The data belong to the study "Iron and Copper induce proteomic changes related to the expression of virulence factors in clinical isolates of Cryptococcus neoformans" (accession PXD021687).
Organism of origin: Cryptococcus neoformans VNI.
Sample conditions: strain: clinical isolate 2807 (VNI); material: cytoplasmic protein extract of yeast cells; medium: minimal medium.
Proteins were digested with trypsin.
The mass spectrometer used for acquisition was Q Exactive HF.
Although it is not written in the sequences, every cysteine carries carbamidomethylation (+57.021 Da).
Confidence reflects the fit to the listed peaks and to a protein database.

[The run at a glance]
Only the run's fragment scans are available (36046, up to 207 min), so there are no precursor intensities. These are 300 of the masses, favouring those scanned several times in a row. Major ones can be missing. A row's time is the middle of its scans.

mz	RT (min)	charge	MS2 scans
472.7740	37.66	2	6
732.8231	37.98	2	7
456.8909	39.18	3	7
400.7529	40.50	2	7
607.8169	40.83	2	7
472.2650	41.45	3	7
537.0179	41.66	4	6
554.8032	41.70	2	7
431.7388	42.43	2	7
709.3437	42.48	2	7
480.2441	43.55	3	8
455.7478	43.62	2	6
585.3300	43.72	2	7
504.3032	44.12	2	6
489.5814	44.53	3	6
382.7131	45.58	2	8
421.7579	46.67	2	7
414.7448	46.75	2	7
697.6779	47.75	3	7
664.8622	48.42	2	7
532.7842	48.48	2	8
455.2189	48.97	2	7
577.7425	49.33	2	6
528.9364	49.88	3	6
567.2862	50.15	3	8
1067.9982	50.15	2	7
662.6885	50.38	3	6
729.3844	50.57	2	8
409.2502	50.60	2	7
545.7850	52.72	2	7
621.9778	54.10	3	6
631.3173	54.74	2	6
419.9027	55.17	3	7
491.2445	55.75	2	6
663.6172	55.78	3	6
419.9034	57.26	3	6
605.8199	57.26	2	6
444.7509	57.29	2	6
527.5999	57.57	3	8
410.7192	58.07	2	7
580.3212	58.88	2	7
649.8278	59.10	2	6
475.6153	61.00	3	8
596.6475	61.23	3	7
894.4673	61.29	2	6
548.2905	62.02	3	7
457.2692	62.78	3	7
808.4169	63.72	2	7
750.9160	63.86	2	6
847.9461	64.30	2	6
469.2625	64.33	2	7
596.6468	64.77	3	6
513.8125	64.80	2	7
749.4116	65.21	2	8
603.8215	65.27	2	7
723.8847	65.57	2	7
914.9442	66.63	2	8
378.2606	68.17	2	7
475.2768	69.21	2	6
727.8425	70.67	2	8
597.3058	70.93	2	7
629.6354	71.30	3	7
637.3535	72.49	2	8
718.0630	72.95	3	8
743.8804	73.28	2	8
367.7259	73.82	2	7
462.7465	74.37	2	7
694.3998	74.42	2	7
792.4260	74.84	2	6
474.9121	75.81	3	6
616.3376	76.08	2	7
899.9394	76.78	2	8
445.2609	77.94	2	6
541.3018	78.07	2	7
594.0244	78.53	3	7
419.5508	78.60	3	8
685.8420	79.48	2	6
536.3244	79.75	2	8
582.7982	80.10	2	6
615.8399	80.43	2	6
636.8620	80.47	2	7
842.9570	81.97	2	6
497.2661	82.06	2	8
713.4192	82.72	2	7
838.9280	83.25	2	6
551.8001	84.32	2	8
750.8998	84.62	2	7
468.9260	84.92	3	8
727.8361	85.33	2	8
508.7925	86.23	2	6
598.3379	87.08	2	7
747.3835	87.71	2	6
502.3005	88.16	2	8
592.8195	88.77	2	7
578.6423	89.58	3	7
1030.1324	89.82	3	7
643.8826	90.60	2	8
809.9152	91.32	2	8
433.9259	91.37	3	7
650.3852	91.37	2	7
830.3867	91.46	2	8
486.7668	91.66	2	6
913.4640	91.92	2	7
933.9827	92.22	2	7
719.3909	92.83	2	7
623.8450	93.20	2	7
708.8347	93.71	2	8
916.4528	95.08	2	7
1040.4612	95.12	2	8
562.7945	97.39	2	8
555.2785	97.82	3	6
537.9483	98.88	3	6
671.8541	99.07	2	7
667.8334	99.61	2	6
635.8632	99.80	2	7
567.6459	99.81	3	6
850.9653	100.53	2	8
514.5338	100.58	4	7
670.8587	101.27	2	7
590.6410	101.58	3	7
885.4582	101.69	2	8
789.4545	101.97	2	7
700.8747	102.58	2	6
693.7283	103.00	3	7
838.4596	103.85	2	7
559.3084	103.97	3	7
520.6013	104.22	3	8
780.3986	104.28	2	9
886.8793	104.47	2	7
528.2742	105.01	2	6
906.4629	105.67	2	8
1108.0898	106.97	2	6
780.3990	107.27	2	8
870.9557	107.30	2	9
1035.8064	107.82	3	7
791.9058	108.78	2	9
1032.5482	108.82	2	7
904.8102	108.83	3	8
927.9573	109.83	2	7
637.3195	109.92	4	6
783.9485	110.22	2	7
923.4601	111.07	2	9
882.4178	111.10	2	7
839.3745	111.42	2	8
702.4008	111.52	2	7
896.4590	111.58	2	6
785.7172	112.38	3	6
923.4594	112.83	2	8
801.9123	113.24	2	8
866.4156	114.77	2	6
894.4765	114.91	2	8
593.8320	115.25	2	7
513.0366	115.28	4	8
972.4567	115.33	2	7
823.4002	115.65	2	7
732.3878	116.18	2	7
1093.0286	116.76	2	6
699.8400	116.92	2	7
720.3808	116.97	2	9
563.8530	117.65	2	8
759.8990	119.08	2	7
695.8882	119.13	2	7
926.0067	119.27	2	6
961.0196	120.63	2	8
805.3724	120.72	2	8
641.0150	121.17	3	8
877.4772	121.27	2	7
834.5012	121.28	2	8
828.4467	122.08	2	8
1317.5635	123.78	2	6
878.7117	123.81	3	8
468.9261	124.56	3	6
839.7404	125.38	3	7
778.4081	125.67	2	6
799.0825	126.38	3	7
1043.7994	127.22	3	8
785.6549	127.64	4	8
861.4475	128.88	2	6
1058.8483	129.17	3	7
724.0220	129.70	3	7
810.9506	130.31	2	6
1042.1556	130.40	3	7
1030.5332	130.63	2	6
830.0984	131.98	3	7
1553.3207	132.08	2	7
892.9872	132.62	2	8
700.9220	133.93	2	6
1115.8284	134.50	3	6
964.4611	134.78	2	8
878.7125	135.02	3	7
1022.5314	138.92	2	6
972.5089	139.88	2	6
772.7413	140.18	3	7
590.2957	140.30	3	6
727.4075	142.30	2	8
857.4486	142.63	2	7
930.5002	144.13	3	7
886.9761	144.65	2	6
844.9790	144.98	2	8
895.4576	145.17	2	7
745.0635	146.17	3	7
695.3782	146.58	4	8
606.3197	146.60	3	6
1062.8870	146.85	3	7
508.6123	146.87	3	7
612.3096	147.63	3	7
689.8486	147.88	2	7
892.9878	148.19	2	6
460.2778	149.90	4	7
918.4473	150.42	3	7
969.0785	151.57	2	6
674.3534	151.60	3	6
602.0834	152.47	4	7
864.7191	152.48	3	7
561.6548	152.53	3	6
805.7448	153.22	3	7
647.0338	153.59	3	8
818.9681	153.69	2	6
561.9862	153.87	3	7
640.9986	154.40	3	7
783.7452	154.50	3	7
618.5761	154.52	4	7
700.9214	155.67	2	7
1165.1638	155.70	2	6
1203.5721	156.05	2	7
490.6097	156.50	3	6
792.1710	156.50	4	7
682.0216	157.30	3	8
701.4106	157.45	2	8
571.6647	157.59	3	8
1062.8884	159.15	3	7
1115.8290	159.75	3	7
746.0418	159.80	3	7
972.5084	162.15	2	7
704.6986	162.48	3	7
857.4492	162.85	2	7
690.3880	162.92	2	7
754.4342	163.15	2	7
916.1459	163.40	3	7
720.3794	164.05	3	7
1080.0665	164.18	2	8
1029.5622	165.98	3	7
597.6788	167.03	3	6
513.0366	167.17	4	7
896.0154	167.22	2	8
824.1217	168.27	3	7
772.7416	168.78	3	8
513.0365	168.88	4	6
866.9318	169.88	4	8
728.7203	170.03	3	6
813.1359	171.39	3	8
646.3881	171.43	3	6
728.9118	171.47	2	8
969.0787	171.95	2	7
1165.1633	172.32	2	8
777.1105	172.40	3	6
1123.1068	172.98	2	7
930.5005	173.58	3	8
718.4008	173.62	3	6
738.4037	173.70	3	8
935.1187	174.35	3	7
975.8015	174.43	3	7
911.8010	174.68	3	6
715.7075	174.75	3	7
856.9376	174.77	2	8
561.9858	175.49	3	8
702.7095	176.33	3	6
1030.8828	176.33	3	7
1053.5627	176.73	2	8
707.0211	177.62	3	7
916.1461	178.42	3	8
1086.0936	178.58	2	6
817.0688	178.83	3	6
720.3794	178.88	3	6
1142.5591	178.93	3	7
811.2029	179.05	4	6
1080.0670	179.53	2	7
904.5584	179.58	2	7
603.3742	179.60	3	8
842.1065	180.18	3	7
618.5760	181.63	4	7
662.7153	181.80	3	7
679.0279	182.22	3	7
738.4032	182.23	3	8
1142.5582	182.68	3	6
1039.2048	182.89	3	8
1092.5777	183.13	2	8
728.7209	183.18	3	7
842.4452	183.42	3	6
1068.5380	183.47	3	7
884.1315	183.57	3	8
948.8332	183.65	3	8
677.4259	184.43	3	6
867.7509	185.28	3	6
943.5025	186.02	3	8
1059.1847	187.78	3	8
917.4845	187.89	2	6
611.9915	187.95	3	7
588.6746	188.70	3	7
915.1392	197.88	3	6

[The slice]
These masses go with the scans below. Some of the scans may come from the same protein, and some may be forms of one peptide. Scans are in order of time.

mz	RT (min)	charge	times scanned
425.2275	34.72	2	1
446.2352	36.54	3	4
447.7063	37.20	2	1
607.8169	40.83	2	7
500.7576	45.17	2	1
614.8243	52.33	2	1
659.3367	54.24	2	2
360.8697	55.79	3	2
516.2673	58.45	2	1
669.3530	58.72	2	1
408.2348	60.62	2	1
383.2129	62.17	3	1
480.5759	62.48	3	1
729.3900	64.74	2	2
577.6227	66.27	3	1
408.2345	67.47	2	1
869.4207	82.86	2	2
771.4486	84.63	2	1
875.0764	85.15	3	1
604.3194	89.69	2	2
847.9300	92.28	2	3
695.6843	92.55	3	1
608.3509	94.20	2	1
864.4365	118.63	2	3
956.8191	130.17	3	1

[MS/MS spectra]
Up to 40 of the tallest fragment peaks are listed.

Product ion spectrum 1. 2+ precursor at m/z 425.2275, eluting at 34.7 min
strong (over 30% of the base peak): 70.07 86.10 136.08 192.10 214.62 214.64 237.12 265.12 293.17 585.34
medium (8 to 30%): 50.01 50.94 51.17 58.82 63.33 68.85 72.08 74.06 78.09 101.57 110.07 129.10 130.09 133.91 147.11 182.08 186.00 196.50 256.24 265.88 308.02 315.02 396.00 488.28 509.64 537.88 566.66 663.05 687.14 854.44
Explained peaks:
y4 488.28
y5 585.34
y5 2+ 293.17
b2 265.12
a2 237.12
imm(P) 70.07
imm(T) 74.06
imm(L/I) 86.10
imm(Y) 136.08
Proposed peptide: YTPAELR
Probability correct: 70%

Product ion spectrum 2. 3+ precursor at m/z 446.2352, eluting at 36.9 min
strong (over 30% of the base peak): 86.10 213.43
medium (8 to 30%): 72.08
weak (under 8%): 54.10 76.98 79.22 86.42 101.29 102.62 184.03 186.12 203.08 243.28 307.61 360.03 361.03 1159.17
Explained peaks: no ion series assigned
Proposed peptide: not identified

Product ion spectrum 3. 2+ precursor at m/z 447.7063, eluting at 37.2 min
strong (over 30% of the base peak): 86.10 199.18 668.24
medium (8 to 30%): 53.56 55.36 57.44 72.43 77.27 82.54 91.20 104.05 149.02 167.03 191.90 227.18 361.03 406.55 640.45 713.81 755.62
Explained peaks:
y5 668.24
b2 227.18
a2 199.18
imm(L/I) 86.10
imm(M) 104.05
Proposed peptide: LIDDCMK
Probability correct: 60%

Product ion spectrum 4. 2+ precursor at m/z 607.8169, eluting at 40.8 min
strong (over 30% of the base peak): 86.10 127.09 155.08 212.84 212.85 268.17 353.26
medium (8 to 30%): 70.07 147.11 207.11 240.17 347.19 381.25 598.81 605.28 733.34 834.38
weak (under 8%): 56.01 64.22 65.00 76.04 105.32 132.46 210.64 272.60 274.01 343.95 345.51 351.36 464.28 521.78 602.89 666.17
Explained peaks:
y1 147.11
y3 347.19
y5 605.28
y6 733.34
y7 834.38
b2 155.08
b3 268.17
b4 381.25
y9-H2O 2+ 521.78
b5-H2O 464.28
a2 127.09
a3 240.17
a4 353.26
p-H2O 2+ 598.81
imm(P) 70.07
imm(L/I) 86.10
Proposed peptide: GPLLTQEEAEK
Probability correct: 99%

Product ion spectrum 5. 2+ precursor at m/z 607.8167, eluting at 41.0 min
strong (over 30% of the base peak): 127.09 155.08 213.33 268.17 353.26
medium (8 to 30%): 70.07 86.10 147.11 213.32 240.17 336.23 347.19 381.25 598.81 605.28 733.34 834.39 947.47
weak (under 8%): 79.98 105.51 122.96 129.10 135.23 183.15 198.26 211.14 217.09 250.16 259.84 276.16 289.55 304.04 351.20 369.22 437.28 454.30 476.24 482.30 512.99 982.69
Same precursor as scan 4 and at about the same time. The peaks in common include scan 4's b2, b3, b4, y1, y3, y5, y6 and y7.
Explained peaks:
y1 147.11
y2 276.16
y3 347.19
y4 476.24
y5 605.28
y6 733.34
y7 834.39
y8 947.47
b2 155.08
b3 268.17
b4 381.25
b5 482.30
y1-H2O 129.10
b3-H2O 250.16
a2 127.09
a3 240.17
a4 353.26
a5 454.30
p-H2O 2+ 598.81
int(PL-CO) 183.15
int(PL) 211.14
imm(P) 70.07
imm(L/I) 86.10
Proposed peptide: GPLLTQEEAEK
Probability correct: 99%

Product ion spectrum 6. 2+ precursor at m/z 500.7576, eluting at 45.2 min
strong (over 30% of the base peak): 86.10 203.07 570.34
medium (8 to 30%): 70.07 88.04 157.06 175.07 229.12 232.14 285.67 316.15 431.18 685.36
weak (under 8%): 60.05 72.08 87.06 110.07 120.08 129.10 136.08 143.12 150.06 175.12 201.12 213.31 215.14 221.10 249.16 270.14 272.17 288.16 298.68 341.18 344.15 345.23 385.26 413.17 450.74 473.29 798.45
Explained peaks:
y1 175.12
y2 232.14
y3 345.23
y4 473.29
y5 570.34
y5 2+ 285.67
y6 685.36
y7 798.45
b2 203.07
b3 316.15
b4 431.18
b4-H2O 413.17
a1 60.05
a2 175.07
a3 288.16
int(DL-CO) 201.12
int(DL) 229.12
int(DLD) 344.15
imm(P) 70.07
imm(L/I) 86.10
imm(D) 88.04
Proposed peptide: SDLDPQIGR
Probability correct: 99%

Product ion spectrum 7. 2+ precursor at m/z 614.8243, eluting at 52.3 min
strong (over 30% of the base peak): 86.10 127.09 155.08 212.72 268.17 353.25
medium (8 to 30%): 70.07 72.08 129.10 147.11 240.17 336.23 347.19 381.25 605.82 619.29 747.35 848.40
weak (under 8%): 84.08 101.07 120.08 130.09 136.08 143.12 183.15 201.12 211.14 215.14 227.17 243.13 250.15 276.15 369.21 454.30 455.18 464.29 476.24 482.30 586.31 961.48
Relative to scan 4, this peptide measures about 14.01 Da heavier. Shared peaks include scan 4's b2, b3, b4, y1 and y3. Moved by the same mass: scan 4's y5 to 619.29, y6 to 747.35, y7 to 848.40.
Explained peaks:
y1 147.11
y2 276.15
y3 347.19
y4 476.24
y5 619.29
y6 747.35
y7 848.40
y8 961.48
y10 2+ 586.31
b2 155.08
b3 268.17
b4 381.25
b5 482.30
y1-H2O 129.10
y1-NH3 130.09
b3-H2O 250.15
b5-H2O 464.29
a2 127.09
a3 240.17
a4 353.25
a5 454.30
p-H2O 2+ 605.82
int(PL-CO) 183.15
int(PL) 211.14
int(LT) 215.14
int(LL) 227.17
imm(P) 70.07
imm(K-NH3) 84.08
imm(L/I) 86.10
imm(Q) 101.07
Proposed peptide: GPLLTQE[Methyl]EAEK
Probability correct: 85%
Alternative assignments: GPLLTQEE[Methyl]AEK (5%)
The site of the modification is ambiguous.

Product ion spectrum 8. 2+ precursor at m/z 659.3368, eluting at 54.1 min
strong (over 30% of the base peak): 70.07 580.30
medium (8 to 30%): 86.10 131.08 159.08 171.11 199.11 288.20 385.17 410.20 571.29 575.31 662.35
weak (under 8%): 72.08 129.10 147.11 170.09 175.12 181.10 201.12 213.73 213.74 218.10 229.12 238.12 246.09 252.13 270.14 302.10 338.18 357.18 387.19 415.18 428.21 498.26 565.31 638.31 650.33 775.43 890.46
Explained peaks:
y1 175.12
y2 288.20
y5 575.31
y6 662.35
y7 775.43
y8 890.46
y11 2+ 580.30
b2 159.08
b4 357.18
b5 428.21
y11-H2O 2+ 571.29
b3-H2O 238.12
b5-H2O 410.20
b7-H2O 638.31
a2 131.08
p-H2O 2+ 650.33
int(TP-CO) 171.11
int(TP-H2O) 181.10
int(TP) 199.11
int(IS) 201.12
int(DI) 229.12
int(PTA-H2O) 252.13
int(PTA) 270.14
int(PTAD) 385.17
int(ADIS) 387.19
int(PTADI) 498.26
imm(P) 70.07
imm(L/I) 86.10
Proposed peptide: GTPTADISGTELR
Probability correct: 99%

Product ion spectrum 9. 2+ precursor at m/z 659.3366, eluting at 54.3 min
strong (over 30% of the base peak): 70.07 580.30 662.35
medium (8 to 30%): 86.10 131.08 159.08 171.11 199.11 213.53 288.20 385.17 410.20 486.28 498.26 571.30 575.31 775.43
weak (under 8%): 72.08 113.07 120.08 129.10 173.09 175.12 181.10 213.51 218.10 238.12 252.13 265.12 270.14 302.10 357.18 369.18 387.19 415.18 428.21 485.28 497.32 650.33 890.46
Same precursor as scan 8 and at about the same time. Recurring here: scan 8's b5, y1, y2, y5, y6, y7, y8 and y11 2+.
Explained peaks:
y1 175.12
y2 288.20
y5 575.31
y6 662.35
y7 775.43
y8 890.46
y11 2+ 580.30
b2 159.08
b4 357.18
b5 428.21
y11-H2O 2+ 571.30
b3-H2O 238.12
b5-H2O 410.20
a2 131.08
p-H2O 2+ 650.33
int(TP-CO) 171.11
int(TA) 173.09
int(TP-H2O) 181.10
int(TP) 199.11
int(PTA-H2O) 252.13
int(PTA) 270.14
int(PTAD) 385.17
int(ADIS) 387.19
int(PTADI) 498.26
imm(P) 70.07
imm(L/I) 86.10
Proposed peptide: GTPTADISGTELR
Probability correct: 99%

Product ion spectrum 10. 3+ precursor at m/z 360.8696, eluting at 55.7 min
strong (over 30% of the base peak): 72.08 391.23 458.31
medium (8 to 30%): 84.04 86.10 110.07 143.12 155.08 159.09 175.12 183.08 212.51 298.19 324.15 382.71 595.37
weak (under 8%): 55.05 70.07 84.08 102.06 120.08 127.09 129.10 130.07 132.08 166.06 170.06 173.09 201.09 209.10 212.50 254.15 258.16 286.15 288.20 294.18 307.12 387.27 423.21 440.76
Explained peaks:
y1 175.12
y2 288.20
y3 387.27
y4 458.31
y5 595.37
y5 2+ 298.19
y6 2+ 391.23
y7 2+ 440.76
y7 3+ 294.18
b2 201.09
y6-NH3 2+ 382.71
b2-H2O 183.08
a1 102.06
a2 173.09
int(HA) 209.10
int(VW-CO) 258.16
int(VW) 286.15
int(WH) 324.15
int(VWH) 423.21
imm(V) 72.08
imm(E-H2O) 84.04
imm(L/I) 86.10
imm(H) 110.07
imm(W) 159.09
Proposed peptide: EAVWHAVIR
Probability correct: 99%

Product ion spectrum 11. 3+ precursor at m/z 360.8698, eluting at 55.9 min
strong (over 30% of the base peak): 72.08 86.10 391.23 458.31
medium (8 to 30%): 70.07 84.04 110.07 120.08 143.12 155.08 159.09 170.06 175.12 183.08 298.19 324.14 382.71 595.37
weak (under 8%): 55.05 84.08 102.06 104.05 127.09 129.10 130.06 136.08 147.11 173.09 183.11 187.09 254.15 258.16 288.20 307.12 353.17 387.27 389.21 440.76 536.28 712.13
The same precursor as scan 10 and at about the same time. The peaks in common include that scan's y1, y2, y3, y4, y5, y5 2+, y6 2+ and y7 2+.
Explained peaks:
y1 175.12
y2 288.20
y3 387.27
y4 458.31
y5 595.37
y5 2+ 298.19
y6 2+ 391.23
y7 2+ 440.76
y6-NH3 2+ 382.71
b2-H2O 183.08
a1 102.06
a2 173.09
int(WH) 324.14
imm(V) 72.08
imm(E-H2O) 84.04
imm(L/I) 86.10
imm(H) 110.07
imm(W) 159.09
Proposed peptide: EAVWHAVIR
Probability correct: 99%

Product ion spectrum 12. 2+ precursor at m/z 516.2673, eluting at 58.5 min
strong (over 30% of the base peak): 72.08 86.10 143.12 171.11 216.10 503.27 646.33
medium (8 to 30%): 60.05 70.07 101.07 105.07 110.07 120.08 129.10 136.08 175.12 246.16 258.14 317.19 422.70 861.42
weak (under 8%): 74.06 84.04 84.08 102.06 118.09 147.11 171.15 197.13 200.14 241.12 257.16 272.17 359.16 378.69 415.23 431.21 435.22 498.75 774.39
Explained peaks:
y1 175.12
y2 272.17
y5 646.33
y7 774.39
b2 258.14
b2-NH3 241.12
imm(P) 70.07
imm(V) 72.08
imm(E-H2O) 84.04
imm(K-NH3) 84.08
imm(Q) 101.07
imm(E) 102.06
Proposed peptide: KEAGVQM[Oxidation]PR
Probability correct: 98%

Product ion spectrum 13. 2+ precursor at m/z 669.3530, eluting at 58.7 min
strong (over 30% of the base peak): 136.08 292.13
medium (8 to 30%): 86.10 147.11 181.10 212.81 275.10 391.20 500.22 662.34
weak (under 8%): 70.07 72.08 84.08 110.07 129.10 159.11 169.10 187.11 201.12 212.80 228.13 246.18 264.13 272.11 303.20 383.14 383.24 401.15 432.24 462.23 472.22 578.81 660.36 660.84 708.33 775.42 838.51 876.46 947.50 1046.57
Explained peaks:
y1 147.11
y2 246.18
y3 303.20
y4 432.24
y6 662.34
y7 775.42
y8 876.46
y9 947.50
y10 1046.57
b2 292.13
b3 391.20
b4 462.23
y1-H2O 129.10
y11-H2O 2+ 578.81
b2-NH3 275.10
a2 264.13
int(QV) 228.13
imm(V) 72.08
imm(K-NH3) 84.08
imm(L/I) 86.10
imm(Y) 136.08
Proposed peptide: YQVATITEEGVK
Probability correct: 99%

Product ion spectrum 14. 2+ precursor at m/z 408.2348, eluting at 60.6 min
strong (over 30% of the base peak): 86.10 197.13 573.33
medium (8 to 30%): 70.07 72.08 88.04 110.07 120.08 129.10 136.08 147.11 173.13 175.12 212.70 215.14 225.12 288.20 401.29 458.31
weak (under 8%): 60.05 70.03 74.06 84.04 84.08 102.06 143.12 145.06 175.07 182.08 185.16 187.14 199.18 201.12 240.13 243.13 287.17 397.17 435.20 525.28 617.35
Explained peaks:
y1 175.12
y2 288.20
y3 401.29
y4 458.31
y5 573.33
y5 2+ 287.17
b2 243.13
b2-H2O 225.12
b4-H2O 397.17
a1 102.06
a2 215.14
imm(E-H2O) 84.04
imm(L/I) 86.10
imm(D) 88.04
Proposed peptide: ELDGLLR
Probability correct: 98%

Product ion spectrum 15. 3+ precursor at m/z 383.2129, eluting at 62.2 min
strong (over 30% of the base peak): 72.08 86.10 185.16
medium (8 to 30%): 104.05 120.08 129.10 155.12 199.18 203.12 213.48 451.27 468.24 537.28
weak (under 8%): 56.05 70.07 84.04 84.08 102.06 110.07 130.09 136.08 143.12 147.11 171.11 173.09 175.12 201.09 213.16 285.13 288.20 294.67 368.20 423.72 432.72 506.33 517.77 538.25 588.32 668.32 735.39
Explained peaks:
y1 175.12
y2 288.20
y3 451.27
y4 588.32
y4 2+ 294.67
y5 735.39
y5 2+ 368.20
y6 2+ 432.72
y7 2+ 468.24
y8 2+ 517.77
b2 213.16
y6-H2O 2+ 423.72
a2 185.16
int(VA-CO) 143.12
int(VA) 171.11
int(AE-CO) 173.09
int(AE) 201.09
int(FH) 285.13
imm(V) 72.08
imm(E-H2O) 84.04
imm(L/I) 86.10
imm(E) 102.06
imm(H) 110.07
imm(F) 120.08
imm(Y) 136.08
Proposed peptide: LVAEFHYLR
Probability correct: 99%

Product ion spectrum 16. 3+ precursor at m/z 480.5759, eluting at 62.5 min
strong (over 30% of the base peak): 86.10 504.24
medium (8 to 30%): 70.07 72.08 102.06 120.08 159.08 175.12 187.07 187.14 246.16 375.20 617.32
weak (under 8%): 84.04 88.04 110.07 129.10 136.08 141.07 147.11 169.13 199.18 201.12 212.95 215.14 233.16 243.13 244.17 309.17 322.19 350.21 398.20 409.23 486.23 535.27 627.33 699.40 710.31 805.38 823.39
Explained peaks:
y1 175.12
y2 246.16
y3 375.20
y4 504.24
y5 617.32
y5 2+ 309.17
y9 2+ 535.27
y11 2+ 627.33
b2 187.07
b7 710.31
b8 823.39
y4-H2O 486.23
b8-H2O 805.38
a1 88.04
a2 159.08
int(SL) 201.12
int(LE-CO) 215.14
int(LE) 243.13
int(ALH) 322.19
imm(E-H2O) 84.04
imm(L/I) 86.10
imm(E) 102.06
imm(H) 110.07
Proposed peptide: DAALHDSLLEEAR
Probability correct: 99%

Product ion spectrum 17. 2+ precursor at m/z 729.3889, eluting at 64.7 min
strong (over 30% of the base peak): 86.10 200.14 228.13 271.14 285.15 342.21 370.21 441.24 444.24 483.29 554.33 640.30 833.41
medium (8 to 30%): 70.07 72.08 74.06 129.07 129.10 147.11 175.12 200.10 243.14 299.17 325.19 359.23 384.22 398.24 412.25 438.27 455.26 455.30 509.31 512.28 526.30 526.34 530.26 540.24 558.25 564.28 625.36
Explained peaks:
y1 175.12
y4 564.28
y7 833.41
b2 129.07
b3 200.10
b4 271.14
b5 370.21
b6 483.29
b7 554.33
b8 625.36
a4 243.14
a5 342.21
a6 455.30
a7 526.34
int(GAAV) 299.17
int(PTAPY) 530.26
imm(P) 70.07
imm(V) 72.08
imm(T) 74.06
imm(L/I) 86.10
Proposed peptide: AGAAVIAAPTAPYER
Probability correct: 99%

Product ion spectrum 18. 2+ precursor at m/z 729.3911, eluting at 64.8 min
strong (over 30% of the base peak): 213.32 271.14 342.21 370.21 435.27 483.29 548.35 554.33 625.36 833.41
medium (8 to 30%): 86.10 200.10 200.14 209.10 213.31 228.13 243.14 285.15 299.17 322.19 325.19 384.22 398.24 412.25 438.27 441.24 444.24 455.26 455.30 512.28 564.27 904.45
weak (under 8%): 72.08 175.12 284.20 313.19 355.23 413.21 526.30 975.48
The same precursor as scan 17 and at about the same time. Recurring here: scan 17's b4, b5, b6, b7, b8, y1, y4 and y7.
Explained peaks:
y1 175.12
y4 564.27
y7 833.41
y8 904.45
y9 975.48
b3 200.10
b4 271.14
b5 370.21
b6 483.29
b7 554.33
b8 625.36
a4 243.14
a5 342.21
a6 455.30
int(AVI) 284.20
int(GAAV) 299.17
int(AAVI) 355.23
imm(V) 72.08
imm(L/I) 86.10
Proposed peptide: AGAAVIAAPTAPYER
Probability correct: 99%

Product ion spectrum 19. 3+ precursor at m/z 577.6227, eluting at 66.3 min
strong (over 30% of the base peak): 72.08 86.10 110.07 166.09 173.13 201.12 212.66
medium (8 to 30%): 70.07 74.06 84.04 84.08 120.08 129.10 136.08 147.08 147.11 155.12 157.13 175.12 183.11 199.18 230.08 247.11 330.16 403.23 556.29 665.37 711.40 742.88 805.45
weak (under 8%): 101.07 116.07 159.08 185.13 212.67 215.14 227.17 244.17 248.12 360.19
Explained peaks:
y1 175.12
y7 805.45
y7 2+ 403.23
y14 2+ 742.88
b2 247.11
b2-CH4SO 183.11
p-CH4SO 3+ 556.29
int(IA-CO) 157.13
int(IA) 185.13
imm(P) 70.07
imm(V) 72.08
imm(L/I) 86.10
imm(H) 110.07
imm(Y) 136.08
Proposed peptide: VM[Oxidation]GADDIAHPSVAYLR
Probability correct: 60%

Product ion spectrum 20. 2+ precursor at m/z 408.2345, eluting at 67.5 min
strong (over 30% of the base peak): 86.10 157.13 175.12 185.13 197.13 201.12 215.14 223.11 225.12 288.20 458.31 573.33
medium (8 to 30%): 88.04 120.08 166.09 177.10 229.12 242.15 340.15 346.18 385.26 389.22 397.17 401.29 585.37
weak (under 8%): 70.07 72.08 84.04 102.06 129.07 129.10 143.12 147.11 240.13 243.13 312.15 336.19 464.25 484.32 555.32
The same precursor as scan 14, but 7 min later. Shared peaks include that scan's b2, y1, y2, y3, y4 and y5.
Explained peaks:
y1 175.12
y2 288.20
y3 401.29
y4 458.31
y5 573.33
b2 243.13
y5-H2O 555.32
b2-H2O 225.12
b3-H2O 340.15
b4-H2O 397.17
a1 102.06
a2 215.14
int(LD-CO) 201.12
int(LD) 229.12
imm(E-H2O) 84.04
imm(L/I) 86.10
imm(D) 88.04
Proposed peptide: ELDGLLR
Probability correct: 99%

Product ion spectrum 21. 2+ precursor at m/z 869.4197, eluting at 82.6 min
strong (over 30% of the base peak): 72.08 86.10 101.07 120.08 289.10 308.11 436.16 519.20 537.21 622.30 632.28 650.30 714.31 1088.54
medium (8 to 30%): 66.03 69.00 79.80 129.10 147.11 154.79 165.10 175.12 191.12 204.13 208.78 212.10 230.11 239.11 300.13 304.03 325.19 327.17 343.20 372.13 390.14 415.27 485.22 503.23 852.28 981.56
Explained peaks:
y1 175.12
y10 1088.54
b2 308.11
b3 436.16
b4 537.21
b5 650.30
b4-H2O 519.20
b5-H2O 632.28
a5 622.30
int(QT-H2O) 212.10
int(QT) 230.11
int(CQ) 289.10
int(QTL-H2O) 325.19
int(QTL) 343.20
int(CQT-H2O) 372.13
int(CQT) 390.14
int(CQTL) 503.23
imm(L/I) 86.10
imm(Q) 101.07
imm(F) 120.08
Proposed peptide: FCQTLPAPTSEIMSR
Probability correct: 90%

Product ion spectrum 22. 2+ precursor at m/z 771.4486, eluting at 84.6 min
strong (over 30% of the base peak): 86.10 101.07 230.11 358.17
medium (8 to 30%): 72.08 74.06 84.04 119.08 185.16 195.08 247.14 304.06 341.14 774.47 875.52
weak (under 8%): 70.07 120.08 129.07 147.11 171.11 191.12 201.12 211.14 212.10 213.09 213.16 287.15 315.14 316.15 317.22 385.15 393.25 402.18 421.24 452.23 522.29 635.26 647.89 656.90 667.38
Explained peaks:
y1 147.11
y3 317.22
y8 774.47
y9 875.52
y13 2+ 656.90
b2 230.11
b3 358.17
b6 667.38
y13-H2O 2+ 647.89
b2-H2O 212.10
b2-NH3 213.09
b3-NH3 341.14
a1 74.06
int(LG) 171.11
int(LV-CO) 185.16
int(VT) 201.12
int(PL) 211.14
int(LV) 213.16
imm(P) 70.07
imm(V) 72.08
imm(Q-NH3) 84.04
imm(L/I) 86.10
imm(Q) 101.07
Proposed peptide: TQQPLVTGTSVLGIK
Probability correct: 85%

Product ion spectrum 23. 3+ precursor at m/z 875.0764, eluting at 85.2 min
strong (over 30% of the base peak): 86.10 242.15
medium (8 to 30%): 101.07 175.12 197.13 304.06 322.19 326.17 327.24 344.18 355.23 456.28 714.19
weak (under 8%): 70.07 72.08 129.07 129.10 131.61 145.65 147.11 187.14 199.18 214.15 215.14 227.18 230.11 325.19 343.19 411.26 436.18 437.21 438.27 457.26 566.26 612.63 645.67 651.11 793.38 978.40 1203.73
Explained peaks:
y1 175.12
y2 322.19
y3 437.21
y4 566.26
y6 793.38
b2 129.07
b3 242.15
b4 355.23
b5 456.28
b5-H2O 438.27
a2 101.07
a3 214.15
a4 327.24
int(LT-CO) 187.14
int(LT-H2O) 197.13
int(LL-CO) 199.18
int(LT) 215.14
int(LL) 227.18
int(TQ) 230.11
int(LTQ-H2O) 325.19
int(LTQ) 343.19
imm(L/I) 86.10
Proposed peptide: GALLTQSNYHNLTQCENLEDFR
Probability correct: 90%

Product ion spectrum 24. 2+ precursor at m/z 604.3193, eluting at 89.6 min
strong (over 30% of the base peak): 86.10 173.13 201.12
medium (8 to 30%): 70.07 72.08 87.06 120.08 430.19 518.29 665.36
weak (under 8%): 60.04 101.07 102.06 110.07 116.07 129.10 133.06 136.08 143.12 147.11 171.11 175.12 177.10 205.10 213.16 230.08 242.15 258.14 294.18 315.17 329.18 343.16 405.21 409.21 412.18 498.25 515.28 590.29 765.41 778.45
Explained peaks:
y1 175.12
y3 405.21
y4 518.29
y5 665.36
y6 778.45
b2 201.12
b3 315.17
b4 430.19
b4-H2O 412.18
a1 60.04
a2 173.13
int(ND) 230.08
int(LND) 343.16
imm(L/I) 86.10
imm(N) 87.06
imm(E) 102.06
imm(F) 120.08
Proposed peptide: SLNDIFLTER
Probability correct: 99%

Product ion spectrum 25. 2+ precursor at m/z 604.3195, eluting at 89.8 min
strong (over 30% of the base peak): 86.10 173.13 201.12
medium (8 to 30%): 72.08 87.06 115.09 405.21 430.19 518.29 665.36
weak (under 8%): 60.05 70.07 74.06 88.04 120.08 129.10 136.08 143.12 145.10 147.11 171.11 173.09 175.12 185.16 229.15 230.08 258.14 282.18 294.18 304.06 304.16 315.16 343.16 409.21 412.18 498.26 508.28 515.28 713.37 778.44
Same precursor as scan 24 and at about the same time. Shared peaks include that scan's b2, b3, b4, y1, y3, y4, y5 and y6.
Explained peaks:
y1 175.12
y2 304.16
y3 405.21
y4 518.29
y5 665.36
y6 778.44
b2 201.12
b3 315.16
b4 430.19
b4-H2O 412.18
a1 60.05
a2 173.13
int(ND) 230.08
int(LND) 343.16
imm(T) 74.06
imm(L/I) 86.10
imm(N) 87.06
imm(D) 88.04
imm(F) 120.08
Proposed peptide: SLNDIFLTER
Probability correct: 99%

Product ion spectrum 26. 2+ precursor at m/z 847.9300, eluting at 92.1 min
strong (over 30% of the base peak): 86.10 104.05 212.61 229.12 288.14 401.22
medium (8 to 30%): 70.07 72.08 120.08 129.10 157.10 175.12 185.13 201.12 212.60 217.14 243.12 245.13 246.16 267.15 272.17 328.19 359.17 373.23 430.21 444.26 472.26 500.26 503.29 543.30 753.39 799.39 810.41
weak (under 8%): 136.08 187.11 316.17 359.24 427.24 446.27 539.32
Explained peaks:
y1 175.12
y2 246.16
y3 359.24
y4 446.27
y5 503.29
y7 753.39
y8 810.41
b2 157.10
b3 288.14
b4 401.22
b5 472.26
b6 543.30
a2 129.10
a4 373.23
a5 444.26
int(IA) 185.13
int(SL) 201.12
int(MI-CO) 217.14
int(MI) 245.13
int(MIA) 316.17
imm(V) 72.08
imm(L/I) 86.10
imm(M) 104.05
imm(Y) 136.08
Proposed peptide: GVMIAADNLGSYGSLAR
Probability correct: 99%

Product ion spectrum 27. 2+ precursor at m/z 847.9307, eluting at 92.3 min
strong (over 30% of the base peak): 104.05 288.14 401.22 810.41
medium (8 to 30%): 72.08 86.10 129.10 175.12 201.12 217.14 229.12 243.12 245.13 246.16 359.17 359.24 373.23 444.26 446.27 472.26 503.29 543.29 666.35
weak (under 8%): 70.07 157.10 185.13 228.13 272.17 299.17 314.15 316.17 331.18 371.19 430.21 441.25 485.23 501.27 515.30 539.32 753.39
Same precursor as scan 26 and at about the same time. Shared peaks include that scan's b6, y1, y2, y3, y4, y5, y7 and y8.
Explained peaks:
y1 175.12
y2 246.16
y3 359.24
y4 446.27
y5 503.29
y6 666.35
y7 753.39
y8 810.41
b2 157.10
b3 288.14
b4 401.22
b5 472.26
b6 543.29
a2 129.10
a4 373.23
a5 444.26
a6 515.30
int(IA) 185.13
int(SL) 201.12
int(MI-CO) 217.14
int(NL) 228.13
int(MI) 245.13
int(MIA) 316.17
int(IAAD) 371.19
imm(V) 72.08
imm(L/I) 86.10
imm(M) 104.05
Proposed peptide: GVMIAADNLGSYGSLAR
Probability correct: 99%

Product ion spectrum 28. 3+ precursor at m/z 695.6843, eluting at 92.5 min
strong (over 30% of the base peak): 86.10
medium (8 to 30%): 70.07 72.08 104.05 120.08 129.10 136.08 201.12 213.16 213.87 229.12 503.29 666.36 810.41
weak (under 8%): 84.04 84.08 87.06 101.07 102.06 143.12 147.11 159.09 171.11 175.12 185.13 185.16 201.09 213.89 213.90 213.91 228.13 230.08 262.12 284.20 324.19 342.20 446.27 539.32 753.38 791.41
Relative to scan 27, this peptide measures about 390.18 Da heavier. Shared peaks include that scan's y1, y4, y5, y6, y7 and y8. Shifted by that mass: that scan's b4 to 791.41 (b7 here).
Explained peaks:
y1 175.12
y4 446.27
y5 503.29
y6 666.36
y7 753.38
y8 810.41
b7 791.41
int(LG-CO) 143.12
int(LG) 171.11
int(IA) 185.13
int(SL) 201.12
int(NL) 228.13
int(DN) 230.08
imm(V) 72.08
imm(K-NH3) 84.08
imm(L/I) 86.10
imm(N) 87.06
imm(M) 104.05
imm(F) 120.08
imm(Y) 136.08
Proposed peptide: FDKGVMIAADNLGSYGSLAR
Probability correct: 90%

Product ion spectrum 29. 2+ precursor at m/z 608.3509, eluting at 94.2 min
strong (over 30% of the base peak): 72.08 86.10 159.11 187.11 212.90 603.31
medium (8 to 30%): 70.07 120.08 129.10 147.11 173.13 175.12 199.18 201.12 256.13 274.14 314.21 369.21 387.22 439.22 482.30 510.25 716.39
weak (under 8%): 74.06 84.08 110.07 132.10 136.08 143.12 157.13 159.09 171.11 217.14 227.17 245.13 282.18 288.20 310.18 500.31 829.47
Explained peaks:
y1 175.12
y2 288.20
y5 603.31
y6 716.39
y7 829.47
b2 187.11
b3 274.14
b4 387.22
b5 500.31
b3-H2O 256.13
b4-H2O 369.21
b5-H2O 482.30
a2 159.11
int(LG-CO) 143.12
int(LG) 171.11
int(SL-CO) 173.13
int(LL-CO) 199.18
int(SL) 201.12
int(LL) 227.17
int(SLL) 314.21
imm(V) 72.08
imm(L/I) 86.10
Proposed peptide: SVSLLLGEELR
Probability correct: 99%

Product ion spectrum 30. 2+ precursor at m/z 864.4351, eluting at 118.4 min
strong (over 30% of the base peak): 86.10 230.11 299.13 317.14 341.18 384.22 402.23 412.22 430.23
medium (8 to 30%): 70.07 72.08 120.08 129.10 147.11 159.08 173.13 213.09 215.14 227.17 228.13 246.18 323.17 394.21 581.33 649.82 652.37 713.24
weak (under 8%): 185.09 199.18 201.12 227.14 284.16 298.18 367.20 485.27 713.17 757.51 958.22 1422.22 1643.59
Explained peaks:
y1 147.11
y2 246.18
y11 2+ 649.82
b2 159.08
b3 230.11
b4 317.14
b5 430.23
y1-H2O 129.10
b4-H2O 299.13
b5-H2O 412.22
a5 402.23
int(SI-CO) 173.13
int(PD-CO) 185.09
int(SI) 201.12
int(PD) 213.09
int(SIP) 298.18
imm(P) 70.07
imm(V) 72.08
imm(L/I) 86.10
imm(F) 120.08
Proposed peptide: TGASIPDWFSYTGVVK
Probability correct: 90%

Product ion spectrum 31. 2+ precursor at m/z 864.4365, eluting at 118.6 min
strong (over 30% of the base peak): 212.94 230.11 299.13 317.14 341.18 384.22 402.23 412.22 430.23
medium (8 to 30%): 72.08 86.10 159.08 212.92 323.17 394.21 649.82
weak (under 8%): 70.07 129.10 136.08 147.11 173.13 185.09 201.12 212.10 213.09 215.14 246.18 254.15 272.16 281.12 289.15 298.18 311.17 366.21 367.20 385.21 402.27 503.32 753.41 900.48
The same precursor as scan 30 and at about the same time. The peaks in common include that scan's b2, b3, b4, b5, y1, y2 and y11 2+.
Explained peaks:
y1 147.11
y2 246.18
y4 402.27
y5 503.32
y7 753.41
y8 900.48
y11 2+ 649.82
b2 159.08
b3 230.11
b4 317.14
b5 430.23
y1-H2O 129.10
b3-H2O 212.10
b4-H2O 299.13
b5-H2O 412.22
a4 289.15
a5 402.23
int(SI-CO) 173.13
int(PD-CO) 185.09
int(SI) 201.12
int(PD) 213.09
int(ASI-H2O) 254.15
int(ASI) 272.16
int(SIP) 298.18
imm(P) 70.07
imm(V) 72.08
imm(L/I) 86.10
imm(Y) 136.08
Proposed peptide: TGASIPDWFSYTGVVK
Probability correct: 99%

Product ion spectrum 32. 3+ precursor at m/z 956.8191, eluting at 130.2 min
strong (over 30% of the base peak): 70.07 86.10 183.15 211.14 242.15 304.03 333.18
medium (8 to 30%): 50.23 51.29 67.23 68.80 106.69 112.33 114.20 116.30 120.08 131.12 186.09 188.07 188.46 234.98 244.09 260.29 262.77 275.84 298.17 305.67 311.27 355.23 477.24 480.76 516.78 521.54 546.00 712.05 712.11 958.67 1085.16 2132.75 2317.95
Explained peaks:
y3 333.18
y10 2+ 516.78
b2 242.15
b3 355.23
int(PLS) 298.17
imm(P) 70.07
imm(L/I) 86.10
imm(F) 120.08
Proposed peptide: LQLSSTDYGSFLANEPLPLSTSTIADK
Probability correct: 60%

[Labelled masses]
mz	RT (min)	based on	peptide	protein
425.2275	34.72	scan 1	YTPAELR (uncertain)	MET3, if the peptide is right
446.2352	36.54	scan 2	unassigned	-
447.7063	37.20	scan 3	LIDDCMK (uncertain)	Proteasome subunit beta (J9VUK6), if the peptide is right
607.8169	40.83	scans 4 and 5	GPLLTQEEAEK	Proteasome subunit beta (J9VUK6)
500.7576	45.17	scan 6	SDLDPQIGR	MET3
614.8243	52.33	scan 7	GPLLTQE[Methyl]EAEK (site uncertain)	Proteasome subunit beta (J9VUK6)
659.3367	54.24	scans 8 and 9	GTPTADISGTELR	MET3
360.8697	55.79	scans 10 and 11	EAVWHAVIR	MET3
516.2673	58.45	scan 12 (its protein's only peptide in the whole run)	KEAGVQM[Oxidation]PR	Prefoldin subunit 2 (J9VGZ2) (rests on one peptide)
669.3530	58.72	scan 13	YQVATITEEGVK	Proteasome subunit beta (J9VUK6)
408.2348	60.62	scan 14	ELDGLLR	Proteasome subunit beta (J9VUK6)
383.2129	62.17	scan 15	LVAEFHYLR	V-type proton ATPase subunit (J9VLL6)
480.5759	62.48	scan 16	DAALHDSLLEEAR	MET3
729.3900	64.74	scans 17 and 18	AGAAVIAAPTAPYER	MET3
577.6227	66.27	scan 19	VM[Oxidation]GADDIAHPSVAYLR (uncertain)	MET3, if the peptide is right
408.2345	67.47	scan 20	ELDGLLR	Proteasome subunit beta (J9VUK6)
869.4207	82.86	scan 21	FCQTLPAPTSEIMSR	V-type proton ATPase subunit (J9VLL6)
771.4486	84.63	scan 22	TQQPLVTGTSVLGIK	Proteasome subunit beta (J9VUK6)
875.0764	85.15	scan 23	GALLTQSNYHNLTQCENLEDFR	V-type proton ATPase subunit (J9VLL6)
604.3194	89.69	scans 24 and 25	SLNDIFLTER	MET3
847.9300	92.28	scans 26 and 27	GVMIAADNLGSYGSLAR	Proteasome subunit beta (J9VUK6)
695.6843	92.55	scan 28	FDKGVMIAADNLGSYGSLAR	Proteasome subunit beta (J9VUK6)
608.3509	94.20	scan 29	SVSLLLGEELR	MET3
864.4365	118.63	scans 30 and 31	TGASIPDWFSYTGVVK	MET3
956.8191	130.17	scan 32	LQLSSTDYGSFLANEPLPLSTSTIADK (uncertain)	V-type proton ATPase subunit (J9VLL6), if the peptide is right

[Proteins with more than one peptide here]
- Scans 4, 5, 7, 13, 14, 20, 22, 26, 27 and 28: 6 peptides of Proteasome subunit beta (CNAG_01957, J9VUK6). These scans cover residues 46-80, 111-117, 214-224 and 244-255 of its 280 residues. Scan 3 may belong here too.
- Scans 6, 8, 9, 10, 11, 16, 17, 18, 24, 25, 29, 30 and 31: 8 peptides of Sulfate adenylyltransferase (MET3, Q8TG24). These scans cover residues 17-39, 279-287, 358-370, 375-390, 434-453 and 477-491 of its 581 residues. Scans 1 and 19 may belong here too.
- Scans 15, 21 and 23: 3 peptides of V-type proton ATPase subunit (CNAG_00448, J9VLL6). These scans cover residues 22-43, 75-83 and 193-207 of its 356 residues. Scan 32 may belong here too.